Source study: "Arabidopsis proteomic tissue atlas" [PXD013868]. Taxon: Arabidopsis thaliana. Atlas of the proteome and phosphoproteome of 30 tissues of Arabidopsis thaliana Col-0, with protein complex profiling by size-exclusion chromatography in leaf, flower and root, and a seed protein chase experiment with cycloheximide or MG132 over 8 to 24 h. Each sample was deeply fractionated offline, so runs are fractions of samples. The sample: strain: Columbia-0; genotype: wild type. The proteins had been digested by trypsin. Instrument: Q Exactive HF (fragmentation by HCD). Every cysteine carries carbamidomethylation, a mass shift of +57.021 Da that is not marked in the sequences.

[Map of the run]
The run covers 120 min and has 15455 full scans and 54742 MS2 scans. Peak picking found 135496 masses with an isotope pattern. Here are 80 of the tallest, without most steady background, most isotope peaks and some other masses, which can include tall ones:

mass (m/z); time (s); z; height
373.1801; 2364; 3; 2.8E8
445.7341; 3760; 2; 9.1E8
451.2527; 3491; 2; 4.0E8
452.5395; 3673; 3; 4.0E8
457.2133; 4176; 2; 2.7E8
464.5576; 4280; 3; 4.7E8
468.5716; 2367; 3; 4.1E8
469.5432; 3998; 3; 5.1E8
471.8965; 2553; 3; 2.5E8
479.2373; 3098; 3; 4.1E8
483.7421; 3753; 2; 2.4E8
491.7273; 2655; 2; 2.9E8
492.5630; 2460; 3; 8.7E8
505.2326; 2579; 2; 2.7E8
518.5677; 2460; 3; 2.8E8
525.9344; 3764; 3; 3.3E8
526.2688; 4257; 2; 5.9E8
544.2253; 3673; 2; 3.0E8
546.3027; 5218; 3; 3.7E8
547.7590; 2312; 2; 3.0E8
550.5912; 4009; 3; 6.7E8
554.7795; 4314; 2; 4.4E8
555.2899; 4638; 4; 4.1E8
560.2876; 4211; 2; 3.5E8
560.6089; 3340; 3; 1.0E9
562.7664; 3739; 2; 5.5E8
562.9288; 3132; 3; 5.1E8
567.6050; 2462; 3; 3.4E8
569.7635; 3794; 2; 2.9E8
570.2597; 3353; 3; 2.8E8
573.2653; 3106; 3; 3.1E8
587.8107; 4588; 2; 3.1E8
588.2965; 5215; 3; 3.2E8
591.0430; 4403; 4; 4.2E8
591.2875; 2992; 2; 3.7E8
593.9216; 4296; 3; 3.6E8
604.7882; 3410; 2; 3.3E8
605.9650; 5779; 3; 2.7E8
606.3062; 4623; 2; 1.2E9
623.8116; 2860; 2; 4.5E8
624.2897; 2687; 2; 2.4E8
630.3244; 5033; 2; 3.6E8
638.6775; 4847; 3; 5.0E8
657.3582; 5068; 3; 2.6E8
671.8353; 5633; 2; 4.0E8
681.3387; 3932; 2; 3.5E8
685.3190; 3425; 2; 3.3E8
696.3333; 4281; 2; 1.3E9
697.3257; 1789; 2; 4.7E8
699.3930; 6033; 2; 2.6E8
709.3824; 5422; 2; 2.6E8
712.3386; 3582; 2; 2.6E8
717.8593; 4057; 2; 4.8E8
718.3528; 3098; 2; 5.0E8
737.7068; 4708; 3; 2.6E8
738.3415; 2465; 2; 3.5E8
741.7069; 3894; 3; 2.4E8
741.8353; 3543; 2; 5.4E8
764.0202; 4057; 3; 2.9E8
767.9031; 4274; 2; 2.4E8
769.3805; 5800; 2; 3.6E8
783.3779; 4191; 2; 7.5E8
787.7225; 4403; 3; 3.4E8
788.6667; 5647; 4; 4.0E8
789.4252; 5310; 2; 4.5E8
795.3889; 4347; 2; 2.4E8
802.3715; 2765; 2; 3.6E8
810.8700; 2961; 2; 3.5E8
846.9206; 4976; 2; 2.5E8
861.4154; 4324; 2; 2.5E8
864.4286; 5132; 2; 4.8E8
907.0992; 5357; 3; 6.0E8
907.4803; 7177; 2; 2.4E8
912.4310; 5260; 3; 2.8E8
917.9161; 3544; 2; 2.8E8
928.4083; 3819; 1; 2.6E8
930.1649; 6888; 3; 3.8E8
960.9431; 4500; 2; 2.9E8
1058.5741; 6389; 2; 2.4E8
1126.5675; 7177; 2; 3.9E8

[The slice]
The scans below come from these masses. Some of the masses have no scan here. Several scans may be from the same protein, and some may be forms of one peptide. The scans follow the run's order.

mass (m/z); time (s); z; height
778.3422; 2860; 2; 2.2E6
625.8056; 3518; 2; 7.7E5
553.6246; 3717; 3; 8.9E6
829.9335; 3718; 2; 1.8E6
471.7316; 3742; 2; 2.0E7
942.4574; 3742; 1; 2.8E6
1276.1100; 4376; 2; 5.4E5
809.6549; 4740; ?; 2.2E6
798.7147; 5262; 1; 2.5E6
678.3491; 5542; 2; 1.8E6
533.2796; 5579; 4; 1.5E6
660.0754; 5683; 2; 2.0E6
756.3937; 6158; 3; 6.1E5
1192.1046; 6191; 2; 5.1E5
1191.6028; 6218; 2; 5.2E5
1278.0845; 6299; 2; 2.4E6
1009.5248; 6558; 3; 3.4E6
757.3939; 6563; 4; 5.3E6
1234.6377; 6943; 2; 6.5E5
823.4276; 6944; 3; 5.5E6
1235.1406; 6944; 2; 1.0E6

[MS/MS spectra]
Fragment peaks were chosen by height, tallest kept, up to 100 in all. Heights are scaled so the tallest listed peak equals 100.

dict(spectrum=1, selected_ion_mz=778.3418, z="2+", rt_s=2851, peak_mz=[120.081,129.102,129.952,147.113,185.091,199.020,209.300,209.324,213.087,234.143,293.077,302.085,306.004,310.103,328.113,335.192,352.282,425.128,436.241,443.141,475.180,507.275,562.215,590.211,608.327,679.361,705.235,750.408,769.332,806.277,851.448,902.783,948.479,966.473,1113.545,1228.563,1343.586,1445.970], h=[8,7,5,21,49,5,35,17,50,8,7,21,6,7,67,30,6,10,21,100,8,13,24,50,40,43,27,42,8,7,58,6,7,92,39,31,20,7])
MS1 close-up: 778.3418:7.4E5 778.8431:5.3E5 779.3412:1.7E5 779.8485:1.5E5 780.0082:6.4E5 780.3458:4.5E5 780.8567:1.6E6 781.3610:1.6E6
Suggested sequence: DPDDFDTAATATTSK, 99%
Assigned peaks: y1 147.113, y2 234.143, y3 335.192, y4 436.241, y5 507.275, y6 608.327, y7 679.361, y8 750.408, y9 851.448, y10 966.473, y11 1113.545, y12 1228.563, y13 1343.586, b2 213.087, b3 328.113, b4 443.141, b5 590.211, b6 705.235, b7 806.277, y1-H2O 129.102, y10-H2O 948.479, b3-H2O 310.103, b4-H2O 425.128, a2 185.091, a5 562.215, prec-H2O++ 769.332, PDDF internal 475.180, imm(F) 120.081

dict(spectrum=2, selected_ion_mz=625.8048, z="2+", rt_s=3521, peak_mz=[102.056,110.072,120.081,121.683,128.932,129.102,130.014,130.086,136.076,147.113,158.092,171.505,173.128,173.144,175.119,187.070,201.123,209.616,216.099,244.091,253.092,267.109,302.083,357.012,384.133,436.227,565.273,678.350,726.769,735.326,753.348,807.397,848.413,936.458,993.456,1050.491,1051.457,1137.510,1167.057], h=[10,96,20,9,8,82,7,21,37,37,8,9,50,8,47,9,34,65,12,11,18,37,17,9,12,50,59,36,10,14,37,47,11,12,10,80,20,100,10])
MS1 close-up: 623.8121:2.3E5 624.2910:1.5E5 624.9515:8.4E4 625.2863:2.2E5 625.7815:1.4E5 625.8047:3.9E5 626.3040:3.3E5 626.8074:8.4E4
Suggested sequence: ISGGEELEGGFR, 99%
Assigned peaks: y1 175.119, y4 436.227, y5 565.273, y6 678.350, y7 807.397, y8 936.458, y9 993.456, y10 1050.491, y11 1137.510, b2 201.123, y1-NH3 158.092, a2 173.128, GE internal 187.070, GGE internal 244.091, imm(E) 102.056, imm(F) 120.081

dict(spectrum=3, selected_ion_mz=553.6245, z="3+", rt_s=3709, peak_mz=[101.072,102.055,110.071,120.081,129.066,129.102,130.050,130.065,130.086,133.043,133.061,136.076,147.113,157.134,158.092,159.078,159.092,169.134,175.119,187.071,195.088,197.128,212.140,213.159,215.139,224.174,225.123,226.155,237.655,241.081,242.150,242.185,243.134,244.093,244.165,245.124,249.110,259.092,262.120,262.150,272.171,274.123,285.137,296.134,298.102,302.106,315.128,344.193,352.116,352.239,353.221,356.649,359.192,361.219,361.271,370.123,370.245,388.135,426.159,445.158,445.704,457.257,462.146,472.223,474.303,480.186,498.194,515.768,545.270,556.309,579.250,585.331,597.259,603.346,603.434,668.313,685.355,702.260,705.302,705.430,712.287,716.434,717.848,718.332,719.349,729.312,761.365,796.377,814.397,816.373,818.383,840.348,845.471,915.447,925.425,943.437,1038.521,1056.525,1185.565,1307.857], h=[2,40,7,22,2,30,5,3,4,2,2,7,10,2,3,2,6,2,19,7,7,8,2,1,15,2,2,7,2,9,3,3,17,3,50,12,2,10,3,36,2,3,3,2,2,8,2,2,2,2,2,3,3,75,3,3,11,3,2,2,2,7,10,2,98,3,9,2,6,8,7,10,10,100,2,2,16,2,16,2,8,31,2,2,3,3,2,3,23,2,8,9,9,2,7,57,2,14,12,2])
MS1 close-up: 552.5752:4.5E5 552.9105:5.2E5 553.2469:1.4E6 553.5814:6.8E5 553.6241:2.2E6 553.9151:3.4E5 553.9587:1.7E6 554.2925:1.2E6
Suggested sequence: KLQGEEEELEIVSR, 99%
Assigned peaks: y1 175.119, y2 262.150, y3 361.219, y4 474.303, y4++ 237.655, y5 603.346, y6 716.434, y7 845.471, b2 242.185, b3 370.245, b5 556.309, b6 685.355, b7 814.397, b8 943.437, b8++ 472.223, b9 1056.525, b10 1185.565, y1-NH3 158.092, y2-NH3 245.124, y3-NH3 344.193, y5-H2O 585.331, b2-H2O 224.174, b3-H2O 352.239, b3-NH3 353.221, b7-H2O 796.377, b8-H2O 925.425, b9-H2O 1038.521, a8 915.447, GE-CO internal 159.078, GE internal 187.071, IV internal 213.159, EL-CO internal 215.139, EL-H2O internal 225.123, EE-H2O internal 241.081, LQ internal 242.150, EL internal 243.134, EE internal 259.092, QGE internal 315.128, EEE-H2O internal 370.123, EEE internal 388.135, GEEE internal 445.158, imm(Q) 101.072, imm(E) 102.055
Probably mixed in: GHTDSVDQLCWDPK [z=3] - y1 147.113, b2 195.088, y2 244.165, b3 296.134, y3 359.192, b5 498.194, y4 545.270, b6 597.259, y5 705.302, b7 712.287, y6 818.383, b8 840.348

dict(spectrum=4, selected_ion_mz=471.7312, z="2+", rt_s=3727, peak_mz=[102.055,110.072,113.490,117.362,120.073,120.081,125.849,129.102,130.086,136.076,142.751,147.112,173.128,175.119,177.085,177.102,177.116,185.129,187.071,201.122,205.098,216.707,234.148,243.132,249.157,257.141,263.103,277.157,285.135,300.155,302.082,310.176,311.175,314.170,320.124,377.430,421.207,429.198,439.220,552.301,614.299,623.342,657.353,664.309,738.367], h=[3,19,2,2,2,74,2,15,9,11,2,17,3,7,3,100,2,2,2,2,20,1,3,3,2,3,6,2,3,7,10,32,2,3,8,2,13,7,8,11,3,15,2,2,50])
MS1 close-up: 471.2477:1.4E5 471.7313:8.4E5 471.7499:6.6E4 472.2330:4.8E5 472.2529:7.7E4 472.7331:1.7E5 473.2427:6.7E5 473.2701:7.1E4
Suggested sequence: GFDALEYK, 99%
Assigned peaks: y1 147.112, y2 310.176, y3 439.220, y4 552.301, y5 623.342, y6 738.367, b2 205.098, b3 320.124, y1-H2O 129.102, y1-NH3 130.086, y3-H2O 421.207, a2 177.102, AL internal 185.129, DA internal 187.071, LE internal 243.132, FD internal 263.103, DAL internal 300.155, ALE internal 314.170, DALE internal 429.198, imm(E) 102.055, imm(F) 120.081, imm(Y) 136.076

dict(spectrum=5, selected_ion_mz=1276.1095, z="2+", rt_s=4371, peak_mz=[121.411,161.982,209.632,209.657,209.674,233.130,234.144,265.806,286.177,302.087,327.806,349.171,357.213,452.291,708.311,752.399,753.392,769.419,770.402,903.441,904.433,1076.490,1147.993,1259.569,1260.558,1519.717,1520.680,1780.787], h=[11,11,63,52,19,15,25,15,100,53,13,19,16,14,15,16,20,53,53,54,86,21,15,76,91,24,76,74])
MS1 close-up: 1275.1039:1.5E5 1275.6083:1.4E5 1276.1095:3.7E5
Suggested sequence: TAILANNAPYPYPSGDPVTEEN[Deamidated]SK selected as M+2, 90%
Assigned peaks: y2 234.144, y3 349.171, y6 708.311, y8 904.433, y10 1076.490, y12 1260.558, y14 1520.680, y16 1780.787, b3 286.177, b8 769.419, b5-H2O 452.291, b8-NH3 752.399

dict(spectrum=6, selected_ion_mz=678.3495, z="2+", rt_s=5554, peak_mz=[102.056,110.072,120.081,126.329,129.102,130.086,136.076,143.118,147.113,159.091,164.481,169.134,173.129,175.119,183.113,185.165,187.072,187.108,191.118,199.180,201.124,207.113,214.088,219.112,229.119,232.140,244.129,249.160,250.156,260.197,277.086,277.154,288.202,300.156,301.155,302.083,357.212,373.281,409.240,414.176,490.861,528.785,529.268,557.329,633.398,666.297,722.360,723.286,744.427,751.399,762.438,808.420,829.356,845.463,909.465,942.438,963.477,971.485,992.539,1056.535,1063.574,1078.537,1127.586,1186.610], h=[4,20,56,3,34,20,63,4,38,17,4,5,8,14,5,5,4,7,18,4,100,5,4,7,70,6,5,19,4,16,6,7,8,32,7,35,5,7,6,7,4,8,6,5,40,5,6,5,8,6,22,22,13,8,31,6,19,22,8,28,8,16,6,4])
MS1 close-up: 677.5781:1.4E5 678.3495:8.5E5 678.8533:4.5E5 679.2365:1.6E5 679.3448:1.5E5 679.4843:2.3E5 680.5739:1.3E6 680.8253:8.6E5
Suggested sequence: DLAFM[Oxidation]EPYLLK, 99%
Assigned peaks: y1 147.113, y2 260.197, y3 373.281, y5 633.398, y6 762.438, y7 909.465, y8 1056.535, y9 1127.586, b2 229.119, b3 300.156, y1-H2O 129.102, y1-NH3 130.086, y6-H2O 744.427, y8-CH4SO 992.539, a2 201.124, AF-CO internal 191.118, AF internal 219.112, YL-CO internal 249.160, M[Oxidation]E internal 277.086, YL internal 277.154, imm(E) 102.056, imm(F) 120.081, imm(Y) 136.076

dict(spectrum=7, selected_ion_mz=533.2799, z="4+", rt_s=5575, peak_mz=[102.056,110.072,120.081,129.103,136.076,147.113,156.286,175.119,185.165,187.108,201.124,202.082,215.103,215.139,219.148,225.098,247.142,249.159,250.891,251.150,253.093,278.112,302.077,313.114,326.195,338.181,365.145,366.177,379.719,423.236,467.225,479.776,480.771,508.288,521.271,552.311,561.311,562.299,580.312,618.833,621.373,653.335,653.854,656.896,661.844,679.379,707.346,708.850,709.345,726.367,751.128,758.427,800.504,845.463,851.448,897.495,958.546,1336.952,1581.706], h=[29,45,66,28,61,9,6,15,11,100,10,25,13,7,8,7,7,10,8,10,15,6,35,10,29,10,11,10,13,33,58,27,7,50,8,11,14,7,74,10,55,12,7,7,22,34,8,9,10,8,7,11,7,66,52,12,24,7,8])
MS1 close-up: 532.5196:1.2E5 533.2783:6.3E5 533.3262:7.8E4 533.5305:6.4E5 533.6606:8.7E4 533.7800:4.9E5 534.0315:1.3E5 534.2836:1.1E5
Suggested sequence: TLHDLVESNYLSHLSFVR, 99%
Assigned peaks: y1 175.119, y4 508.288, y5 621.373, y6 758.427, y6++ 379.719, y7 845.463, y7++ 423.236, y8 958.546, y8++ 479.776, y9++ 561.311, y11++ 661.844, y12++ 726.367, b2 215.139, b4 467.225, b5 580.312, b6 679.379, y11-NH3++ 653.335, b5-H2O 562.299, a5 552.311, LS internal 201.124, SN internal 202.082, FV-CO internal 219.148, SH internal 225.098, FV internal 247.142, LH internal 251.150, HD internal 253.093, NY internal 278.112, LSH internal 338.181, SNY internal 365.145, LHD internal 366.177, imm(E) 102.056, imm(H) 110.072, imm(F) 120.081, imm(Y) 136.076

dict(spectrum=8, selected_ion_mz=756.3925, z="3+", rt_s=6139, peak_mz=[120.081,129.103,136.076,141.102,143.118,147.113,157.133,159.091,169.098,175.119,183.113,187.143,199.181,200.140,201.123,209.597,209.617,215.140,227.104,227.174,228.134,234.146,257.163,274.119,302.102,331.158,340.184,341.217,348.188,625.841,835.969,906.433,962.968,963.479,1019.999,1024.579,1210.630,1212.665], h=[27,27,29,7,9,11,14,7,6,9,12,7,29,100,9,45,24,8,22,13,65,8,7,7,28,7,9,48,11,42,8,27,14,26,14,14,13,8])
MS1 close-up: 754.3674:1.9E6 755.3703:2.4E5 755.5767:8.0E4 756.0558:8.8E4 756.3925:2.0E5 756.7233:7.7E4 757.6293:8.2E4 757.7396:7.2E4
Suggested sequence: NILLADWNDPSHVESLLNSK selected as M+2, 90%
Assigned peaks: y1 147.113, y2 234.146, y3 348.188, y11 1210.630, y16++ 906.433, y17++ 962.968, b2 228.134, b3 341.217, y1-H2O 129.103, y3-NH3 331.158, a2 200.140, SL-H2O internal 183.113, IL-CO internal 199.181, SL internal 201.123, IL internal 227.174, imm(W) 159.091

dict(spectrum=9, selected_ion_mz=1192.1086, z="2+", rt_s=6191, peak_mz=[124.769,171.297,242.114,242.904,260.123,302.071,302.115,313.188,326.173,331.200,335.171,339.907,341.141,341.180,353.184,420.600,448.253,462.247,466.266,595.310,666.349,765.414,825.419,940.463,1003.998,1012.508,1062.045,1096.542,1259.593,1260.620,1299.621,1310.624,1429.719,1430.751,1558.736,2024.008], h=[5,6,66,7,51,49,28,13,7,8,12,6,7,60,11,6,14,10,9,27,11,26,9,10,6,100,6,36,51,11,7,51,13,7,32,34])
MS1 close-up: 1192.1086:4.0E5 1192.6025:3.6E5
Suggested sequence: SATVPGPTIEAVYGVDTYVTWR selected as M+1, 90%
Assigned peaks: y3 462.247, y6 825.419, y7 940.463, y9 1096.542, y10 1259.593, y12 1429.719, y13 1558.736, y18 2024.008, y18++ 1012.508, y19++ 1062.045, b3 260.123, y18-NH3++ 1003.998, b3-H2O 242.114, b4-H2O 341.180, PGPT internal 353.184, PGPTI internal 466.266, PGPTIE internal 595.310

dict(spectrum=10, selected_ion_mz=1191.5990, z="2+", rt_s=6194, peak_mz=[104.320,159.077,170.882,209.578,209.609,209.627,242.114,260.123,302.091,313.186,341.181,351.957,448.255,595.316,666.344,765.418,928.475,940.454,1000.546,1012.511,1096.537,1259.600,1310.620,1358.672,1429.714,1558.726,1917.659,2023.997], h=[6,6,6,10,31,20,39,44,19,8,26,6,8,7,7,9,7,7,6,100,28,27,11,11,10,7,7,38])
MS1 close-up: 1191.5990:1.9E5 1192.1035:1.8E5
Suggested sequence: SATVPGPTIEAVYGVDTYVTWR, 90%
Assigned peaks: y7 940.454, y9 1096.537, y10 1259.600, y11 1358.672, y12 1429.714, y13 1558.726, y18 2023.997, y18++ 1012.511, b2 159.077, b3 260.123, b3-H2O 242.114, b4-H2O 341.181

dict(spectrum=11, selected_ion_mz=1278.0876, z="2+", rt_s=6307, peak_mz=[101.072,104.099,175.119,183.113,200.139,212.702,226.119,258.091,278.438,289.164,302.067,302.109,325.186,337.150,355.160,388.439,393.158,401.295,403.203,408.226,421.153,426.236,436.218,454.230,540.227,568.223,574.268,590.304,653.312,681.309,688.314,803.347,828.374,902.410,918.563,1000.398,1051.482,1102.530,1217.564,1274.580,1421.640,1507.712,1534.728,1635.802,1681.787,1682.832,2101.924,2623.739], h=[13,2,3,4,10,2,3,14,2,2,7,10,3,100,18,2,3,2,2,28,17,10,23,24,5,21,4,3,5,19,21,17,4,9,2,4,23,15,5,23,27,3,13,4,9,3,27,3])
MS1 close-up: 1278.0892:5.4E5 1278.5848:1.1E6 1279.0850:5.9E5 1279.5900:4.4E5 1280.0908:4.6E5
Suggested sequence: EPQVPCYFIFGDSLVDNGNNNR, 99%
Assigned peaks: y1 175.119, y2 289.164, y3 403.203, y5 574.268, y6 688.314, y7 803.347, y8 902.410, y10 1102.530, y11 1217.564, y12 1274.580, y13 1421.640, y14 1534.728, y15 1681.787, y18 2101.924, y18++ 1051.482, b3 355.160, b4 454.230, b3-H2O 337.150, b4-H2O 436.218, a4 426.236, PQ internal 226.119, PC internal 258.091, PQV internal 325.186, FIF internal 408.226, PCY internal 421.153, PCYF internal 568.223, PCYFI internal 681.309, PCYFIF internal 828.374, imm(Q) 101.072

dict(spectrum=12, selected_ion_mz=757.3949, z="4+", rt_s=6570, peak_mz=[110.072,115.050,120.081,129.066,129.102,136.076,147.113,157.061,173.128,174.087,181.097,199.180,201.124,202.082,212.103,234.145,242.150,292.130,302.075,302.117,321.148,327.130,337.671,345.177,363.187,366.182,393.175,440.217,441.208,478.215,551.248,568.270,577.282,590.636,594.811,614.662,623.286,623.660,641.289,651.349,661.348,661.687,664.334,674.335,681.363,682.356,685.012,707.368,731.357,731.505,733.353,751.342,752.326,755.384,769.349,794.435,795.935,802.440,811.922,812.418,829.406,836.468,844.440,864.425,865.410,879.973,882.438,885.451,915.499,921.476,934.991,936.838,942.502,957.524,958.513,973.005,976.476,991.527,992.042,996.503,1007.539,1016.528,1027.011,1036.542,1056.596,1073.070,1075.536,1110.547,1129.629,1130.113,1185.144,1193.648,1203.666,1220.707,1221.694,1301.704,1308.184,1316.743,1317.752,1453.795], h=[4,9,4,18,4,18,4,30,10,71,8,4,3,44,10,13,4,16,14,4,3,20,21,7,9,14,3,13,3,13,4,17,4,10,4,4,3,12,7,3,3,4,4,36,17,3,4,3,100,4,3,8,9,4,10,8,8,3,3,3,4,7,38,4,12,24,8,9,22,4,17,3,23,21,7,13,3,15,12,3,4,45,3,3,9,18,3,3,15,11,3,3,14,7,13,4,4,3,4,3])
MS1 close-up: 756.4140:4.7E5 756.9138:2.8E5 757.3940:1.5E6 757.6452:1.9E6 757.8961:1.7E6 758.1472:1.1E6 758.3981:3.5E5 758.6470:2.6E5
Suggested sequence: NSPNDLQLLSDAPAHHLFVLLGPVDESK, 99%
Assigned peaks: y1 147.113, y2 234.145, y3 363.187, y4 478.215, y5 577.282, y6 674.335, y6++ 337.671, y7 731.357, y7++ 366.182, y8 844.440, y9 957.524, y10 1056.596, y11 1203.666, y12 1316.743, y13 1453.795, y14++ 795.935, y16++ 879.973, y17++ 915.499, y18++ 973.005, y19++ 1016.528, y20++ 1073.070, y22++ 1193.648, y26+++ 942.502, b2 202.082, b6 641.289, b7 769.349, b8 882.438, y1-H2O 129.102, y3-H2O 345.177, b7-H2O 751.342, b7-NH3 752.326, b8-H2O 864.425, b8-NH3 865.410, b19-NH3++ 1027.011, a2 174.087, LS-CO internal 173.128, LS internal 201.124, PN internal 212.103, LQ internal 242.150, PND internal 327.130, PNDL internal 440.217, PNDLQ internal 568.270, imm(H) 110.072, imm(F) 120.081, y12 13C 1317.752

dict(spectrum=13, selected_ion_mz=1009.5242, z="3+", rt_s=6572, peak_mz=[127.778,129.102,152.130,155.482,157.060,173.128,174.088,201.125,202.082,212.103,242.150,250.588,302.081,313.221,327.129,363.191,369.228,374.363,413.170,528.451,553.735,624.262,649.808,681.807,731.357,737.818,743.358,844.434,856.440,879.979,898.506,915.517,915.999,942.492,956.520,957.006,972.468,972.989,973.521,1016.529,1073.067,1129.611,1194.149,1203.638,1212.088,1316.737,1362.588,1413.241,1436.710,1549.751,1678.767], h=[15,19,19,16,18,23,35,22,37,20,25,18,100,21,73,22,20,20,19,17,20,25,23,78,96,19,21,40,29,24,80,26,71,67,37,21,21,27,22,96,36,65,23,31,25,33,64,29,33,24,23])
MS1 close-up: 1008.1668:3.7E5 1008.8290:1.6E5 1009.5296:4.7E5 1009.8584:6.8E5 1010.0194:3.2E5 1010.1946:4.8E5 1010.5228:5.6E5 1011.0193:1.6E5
The same neutral mass as scan 12, at another charge and at about the same time. The peaks in common include scan 12's y3, y7, y8, y12, y16++, y19++, y20++ and y26+++.
Suggested sequence: NSPNDLQLLSDAPAHHLFVLLGPVDESK, 90%
Assigned peaks: y3 363.191, y7 731.357, y8 844.434, y12 1316.737, y16++ 879.979, y19++ 1016.529, y20++ 1073.067, y21++ 1129.611, y26++ 1413.241, y26+++ 942.492, b2 202.082, b14 1436.710, y1-H2O 129.102, b6-NH3 624.262, a2 174.088, PND internal 327.129

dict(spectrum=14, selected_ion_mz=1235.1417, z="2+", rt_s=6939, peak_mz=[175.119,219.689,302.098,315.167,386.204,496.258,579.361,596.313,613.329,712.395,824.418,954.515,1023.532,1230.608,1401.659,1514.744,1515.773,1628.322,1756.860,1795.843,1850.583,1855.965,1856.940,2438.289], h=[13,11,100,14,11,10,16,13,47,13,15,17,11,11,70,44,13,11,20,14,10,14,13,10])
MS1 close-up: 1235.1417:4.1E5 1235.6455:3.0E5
Suggested sequence: NTVAQVVEILGDEYTAADYLKR selected as M+1, 90%
Assigned peaks: y1 175.119, y4 579.361, y12 1401.659, y13 1514.744, y15 1756.860, y16 1855.965, b3 315.167, b4 386.204, b6 613.329, b7 712.395, b9 954.515, b5-H2O 496.258, b6-NH3 596.313, b8-NH3 824.418, GDE internal 302.098

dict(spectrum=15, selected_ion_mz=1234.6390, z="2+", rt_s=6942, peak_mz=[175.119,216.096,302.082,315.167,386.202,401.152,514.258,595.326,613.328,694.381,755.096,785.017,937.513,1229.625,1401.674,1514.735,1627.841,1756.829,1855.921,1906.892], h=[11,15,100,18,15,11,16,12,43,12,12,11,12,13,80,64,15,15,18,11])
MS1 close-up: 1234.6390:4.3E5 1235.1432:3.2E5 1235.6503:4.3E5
Suggested sequence: NTVAQVVEILGDEYTAADYLKR, 99%
Assigned peaks: y1 175.119, y5 694.381, y8 937.513, y10 1229.625, y12 1401.674, y13 1514.735, y14 1627.841, y16 1855.921, b2 216.096, b3 315.167, b4 386.202, b5 514.258, b6 613.328, b6-H2O 595.326

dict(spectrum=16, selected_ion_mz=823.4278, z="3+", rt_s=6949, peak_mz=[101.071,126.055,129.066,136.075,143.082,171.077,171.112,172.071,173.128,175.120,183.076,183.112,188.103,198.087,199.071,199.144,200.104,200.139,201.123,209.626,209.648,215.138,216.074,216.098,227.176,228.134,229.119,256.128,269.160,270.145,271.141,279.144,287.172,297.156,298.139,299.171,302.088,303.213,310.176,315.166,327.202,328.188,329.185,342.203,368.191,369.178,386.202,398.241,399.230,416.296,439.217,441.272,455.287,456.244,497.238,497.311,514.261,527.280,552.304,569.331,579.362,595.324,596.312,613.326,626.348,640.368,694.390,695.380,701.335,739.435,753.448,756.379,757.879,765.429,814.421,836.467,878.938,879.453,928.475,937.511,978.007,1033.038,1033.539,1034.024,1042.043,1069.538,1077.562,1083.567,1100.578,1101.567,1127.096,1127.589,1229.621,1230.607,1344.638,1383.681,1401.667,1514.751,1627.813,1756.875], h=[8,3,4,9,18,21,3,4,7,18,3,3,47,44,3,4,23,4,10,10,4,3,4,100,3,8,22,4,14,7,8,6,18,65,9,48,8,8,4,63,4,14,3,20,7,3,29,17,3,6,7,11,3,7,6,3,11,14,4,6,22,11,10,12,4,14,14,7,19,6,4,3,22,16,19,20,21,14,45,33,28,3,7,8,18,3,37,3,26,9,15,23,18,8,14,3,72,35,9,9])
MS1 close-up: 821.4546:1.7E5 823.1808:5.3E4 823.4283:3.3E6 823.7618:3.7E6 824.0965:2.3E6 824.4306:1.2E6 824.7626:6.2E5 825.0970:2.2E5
The same neutral mass as scan 15, in a different charge state and at about the same time. Shared peaks include that scan's b6, y1, y5, y8, y10, y12, y13 and y14.
Suggested sequence: NTVAQVVEILGDEYTAADYLKR, 99%
Assigned peaks: y1 175.120, y2 303.213, y3 416.296, y4 579.362, y5 694.390, y6 765.429, y7 836.467, y8 937.511, y9 1100.578, y10 1229.621, y11 1344.638, y12 1401.667, y12++ 701.335, y13 1514.751, y13++ 757.879, y14 1627.813, y14++ 814.421, y15 1756.875, y15++ 878.938, y16++ 928.475, y17++ 978.007, y18++ 1042.043, y19++ 1077.562, y20++ 1127.096, b2 216.098, b3 315.166, b4 386.202, b5 514.261, b6 613.326, y3-NH3++ 200.139, y9-NH3 1083.567, y12-H2O 1383.681, y18-H2O++ 1033.038, y18-NH3++ 1033.539, b2-H2O 198.087, b2-NH3 199.071, b3-H2O 297.156, b3-NH3 298.139, b4-H2O 368.191, b4-NH3 369.178, b5-NH3 497.238, b6-H2O 595.324, b6-NH3 596.312, b7-NH3 695.380, a2 188.103, a3 287.172, AA internal 143.082, VA internal 171.112, TV-CO internal 173.128, TV-H2O internal 183.112, VV internal 199.144, AQ internal 200.104, TV internal 201.123, IL internal 227.176, QV internal 228.134, VE internal 229.119, VAQ internal 299.171, VVE-H2O internal 310.176, QVV internal 327.202, VVE internal 328.188, VEI internal 342.203, VAQV internal 398.241, VVEI internal 441.272, VEIL internal 455.287, QVVE internal 456.244, imm(Q) 101.071, imm(Y) 136.075, y20++ 13C 1127.589

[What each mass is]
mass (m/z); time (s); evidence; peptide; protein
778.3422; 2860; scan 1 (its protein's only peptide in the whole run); DPDDFDTAATATTSK; OEP7 (rests on one peptide)
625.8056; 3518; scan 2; ISGGEELEGGFR; SAM domain-containing protein (A0A178VKI3)
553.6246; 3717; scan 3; KLQGEEEELEIVSR; Diphthine--ammonia ligase (F4J3Q1)
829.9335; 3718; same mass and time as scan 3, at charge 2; KLQGEEEELEIVSR; Diphthine--ammonia ligase (F4J3Q1)
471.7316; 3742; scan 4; GFDALEYK; At1g10490 (or a close relative)
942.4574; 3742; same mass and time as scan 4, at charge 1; GFDALEYK; At1g10490 (or a close relative)
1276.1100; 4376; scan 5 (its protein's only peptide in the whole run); TAILANNAPYPYPSGDPVTEEN[Deamidated]SK selected as M+2; LPR2 (rests on one peptide)
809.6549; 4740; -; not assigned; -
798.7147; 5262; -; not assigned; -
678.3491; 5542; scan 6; DLAFM[Oxidation]EPYLLK; Diphthine--ammonia ligase (F4J3Q1)
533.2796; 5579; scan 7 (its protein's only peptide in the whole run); TLHDLVESNYLSHLSFVR; At3g54460 (rests on one peptide)
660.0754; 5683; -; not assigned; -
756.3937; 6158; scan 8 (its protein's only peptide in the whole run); NILLADWNDPSHVESLLNSK selected as M+2; At3g54460 (rests on one peptide)
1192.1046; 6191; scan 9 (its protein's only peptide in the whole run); SATVPGPTIEAVYGVDTYVTWR selected as M+1; LPR2 (rests on one peptide)
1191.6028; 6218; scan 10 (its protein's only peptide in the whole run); SATVPGPTIEAVYGVDTYVTWR; LPR2 (rests on one peptide)
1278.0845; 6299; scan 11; EPQVPCYFIFGDSLVDNGNNNR; At1g29660
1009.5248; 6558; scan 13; NSPNDLQLLSDAPAHHLFVLLGPVDESK; At1g10490
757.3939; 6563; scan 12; NSPNDLQLLSDAPAHHLFVLLGPVDESK; At1g10490
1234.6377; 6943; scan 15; NTVAQVVEILGDEYTAADYLKR; At1g29660
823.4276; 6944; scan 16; NTVAQVVEILGDEYTAADYLKR; At1g29660
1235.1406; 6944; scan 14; NTVAQVVEILGDEYTAADYLKR selected as M+1; At1g29660

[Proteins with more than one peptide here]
- Scans 3 and 6: 2 peptides of Diphthine--ammonia ligase (At3g04480, F4J3Q1). These scans cover residues 178-188 and 611-624 of its 718 residues.
- Scans 4, 12 and 13: 2 peptides of RNA cytidine acetyltransferase 1 (At1g10490, Q9XIK4). These scans cover residues 328-335 and 530-557 of its 1028 residues. 1 of the peptides could also come from a close relative.
- Scans 5, 9 and 10: 2 peptides of Multicopper oxidase LPR2 (LPR2, Q949X9). These scans cover residues 99-120 and 357-380 of its 581 residues.
- Scans 7 and 8: 2 peptides of F-box protein At3g54460 (At3g54460, Q9M1I1). These scans cover residues 966-985 and 1340-1357 of its 1378 residues.
- Scans 11, 14, 15 and 16: 2 peptides of GDSL esterase/lipase At1g29660 (At1g29660, Q9C7N5). These scans cover residues 27-48 and 138-159 of its 364 residues.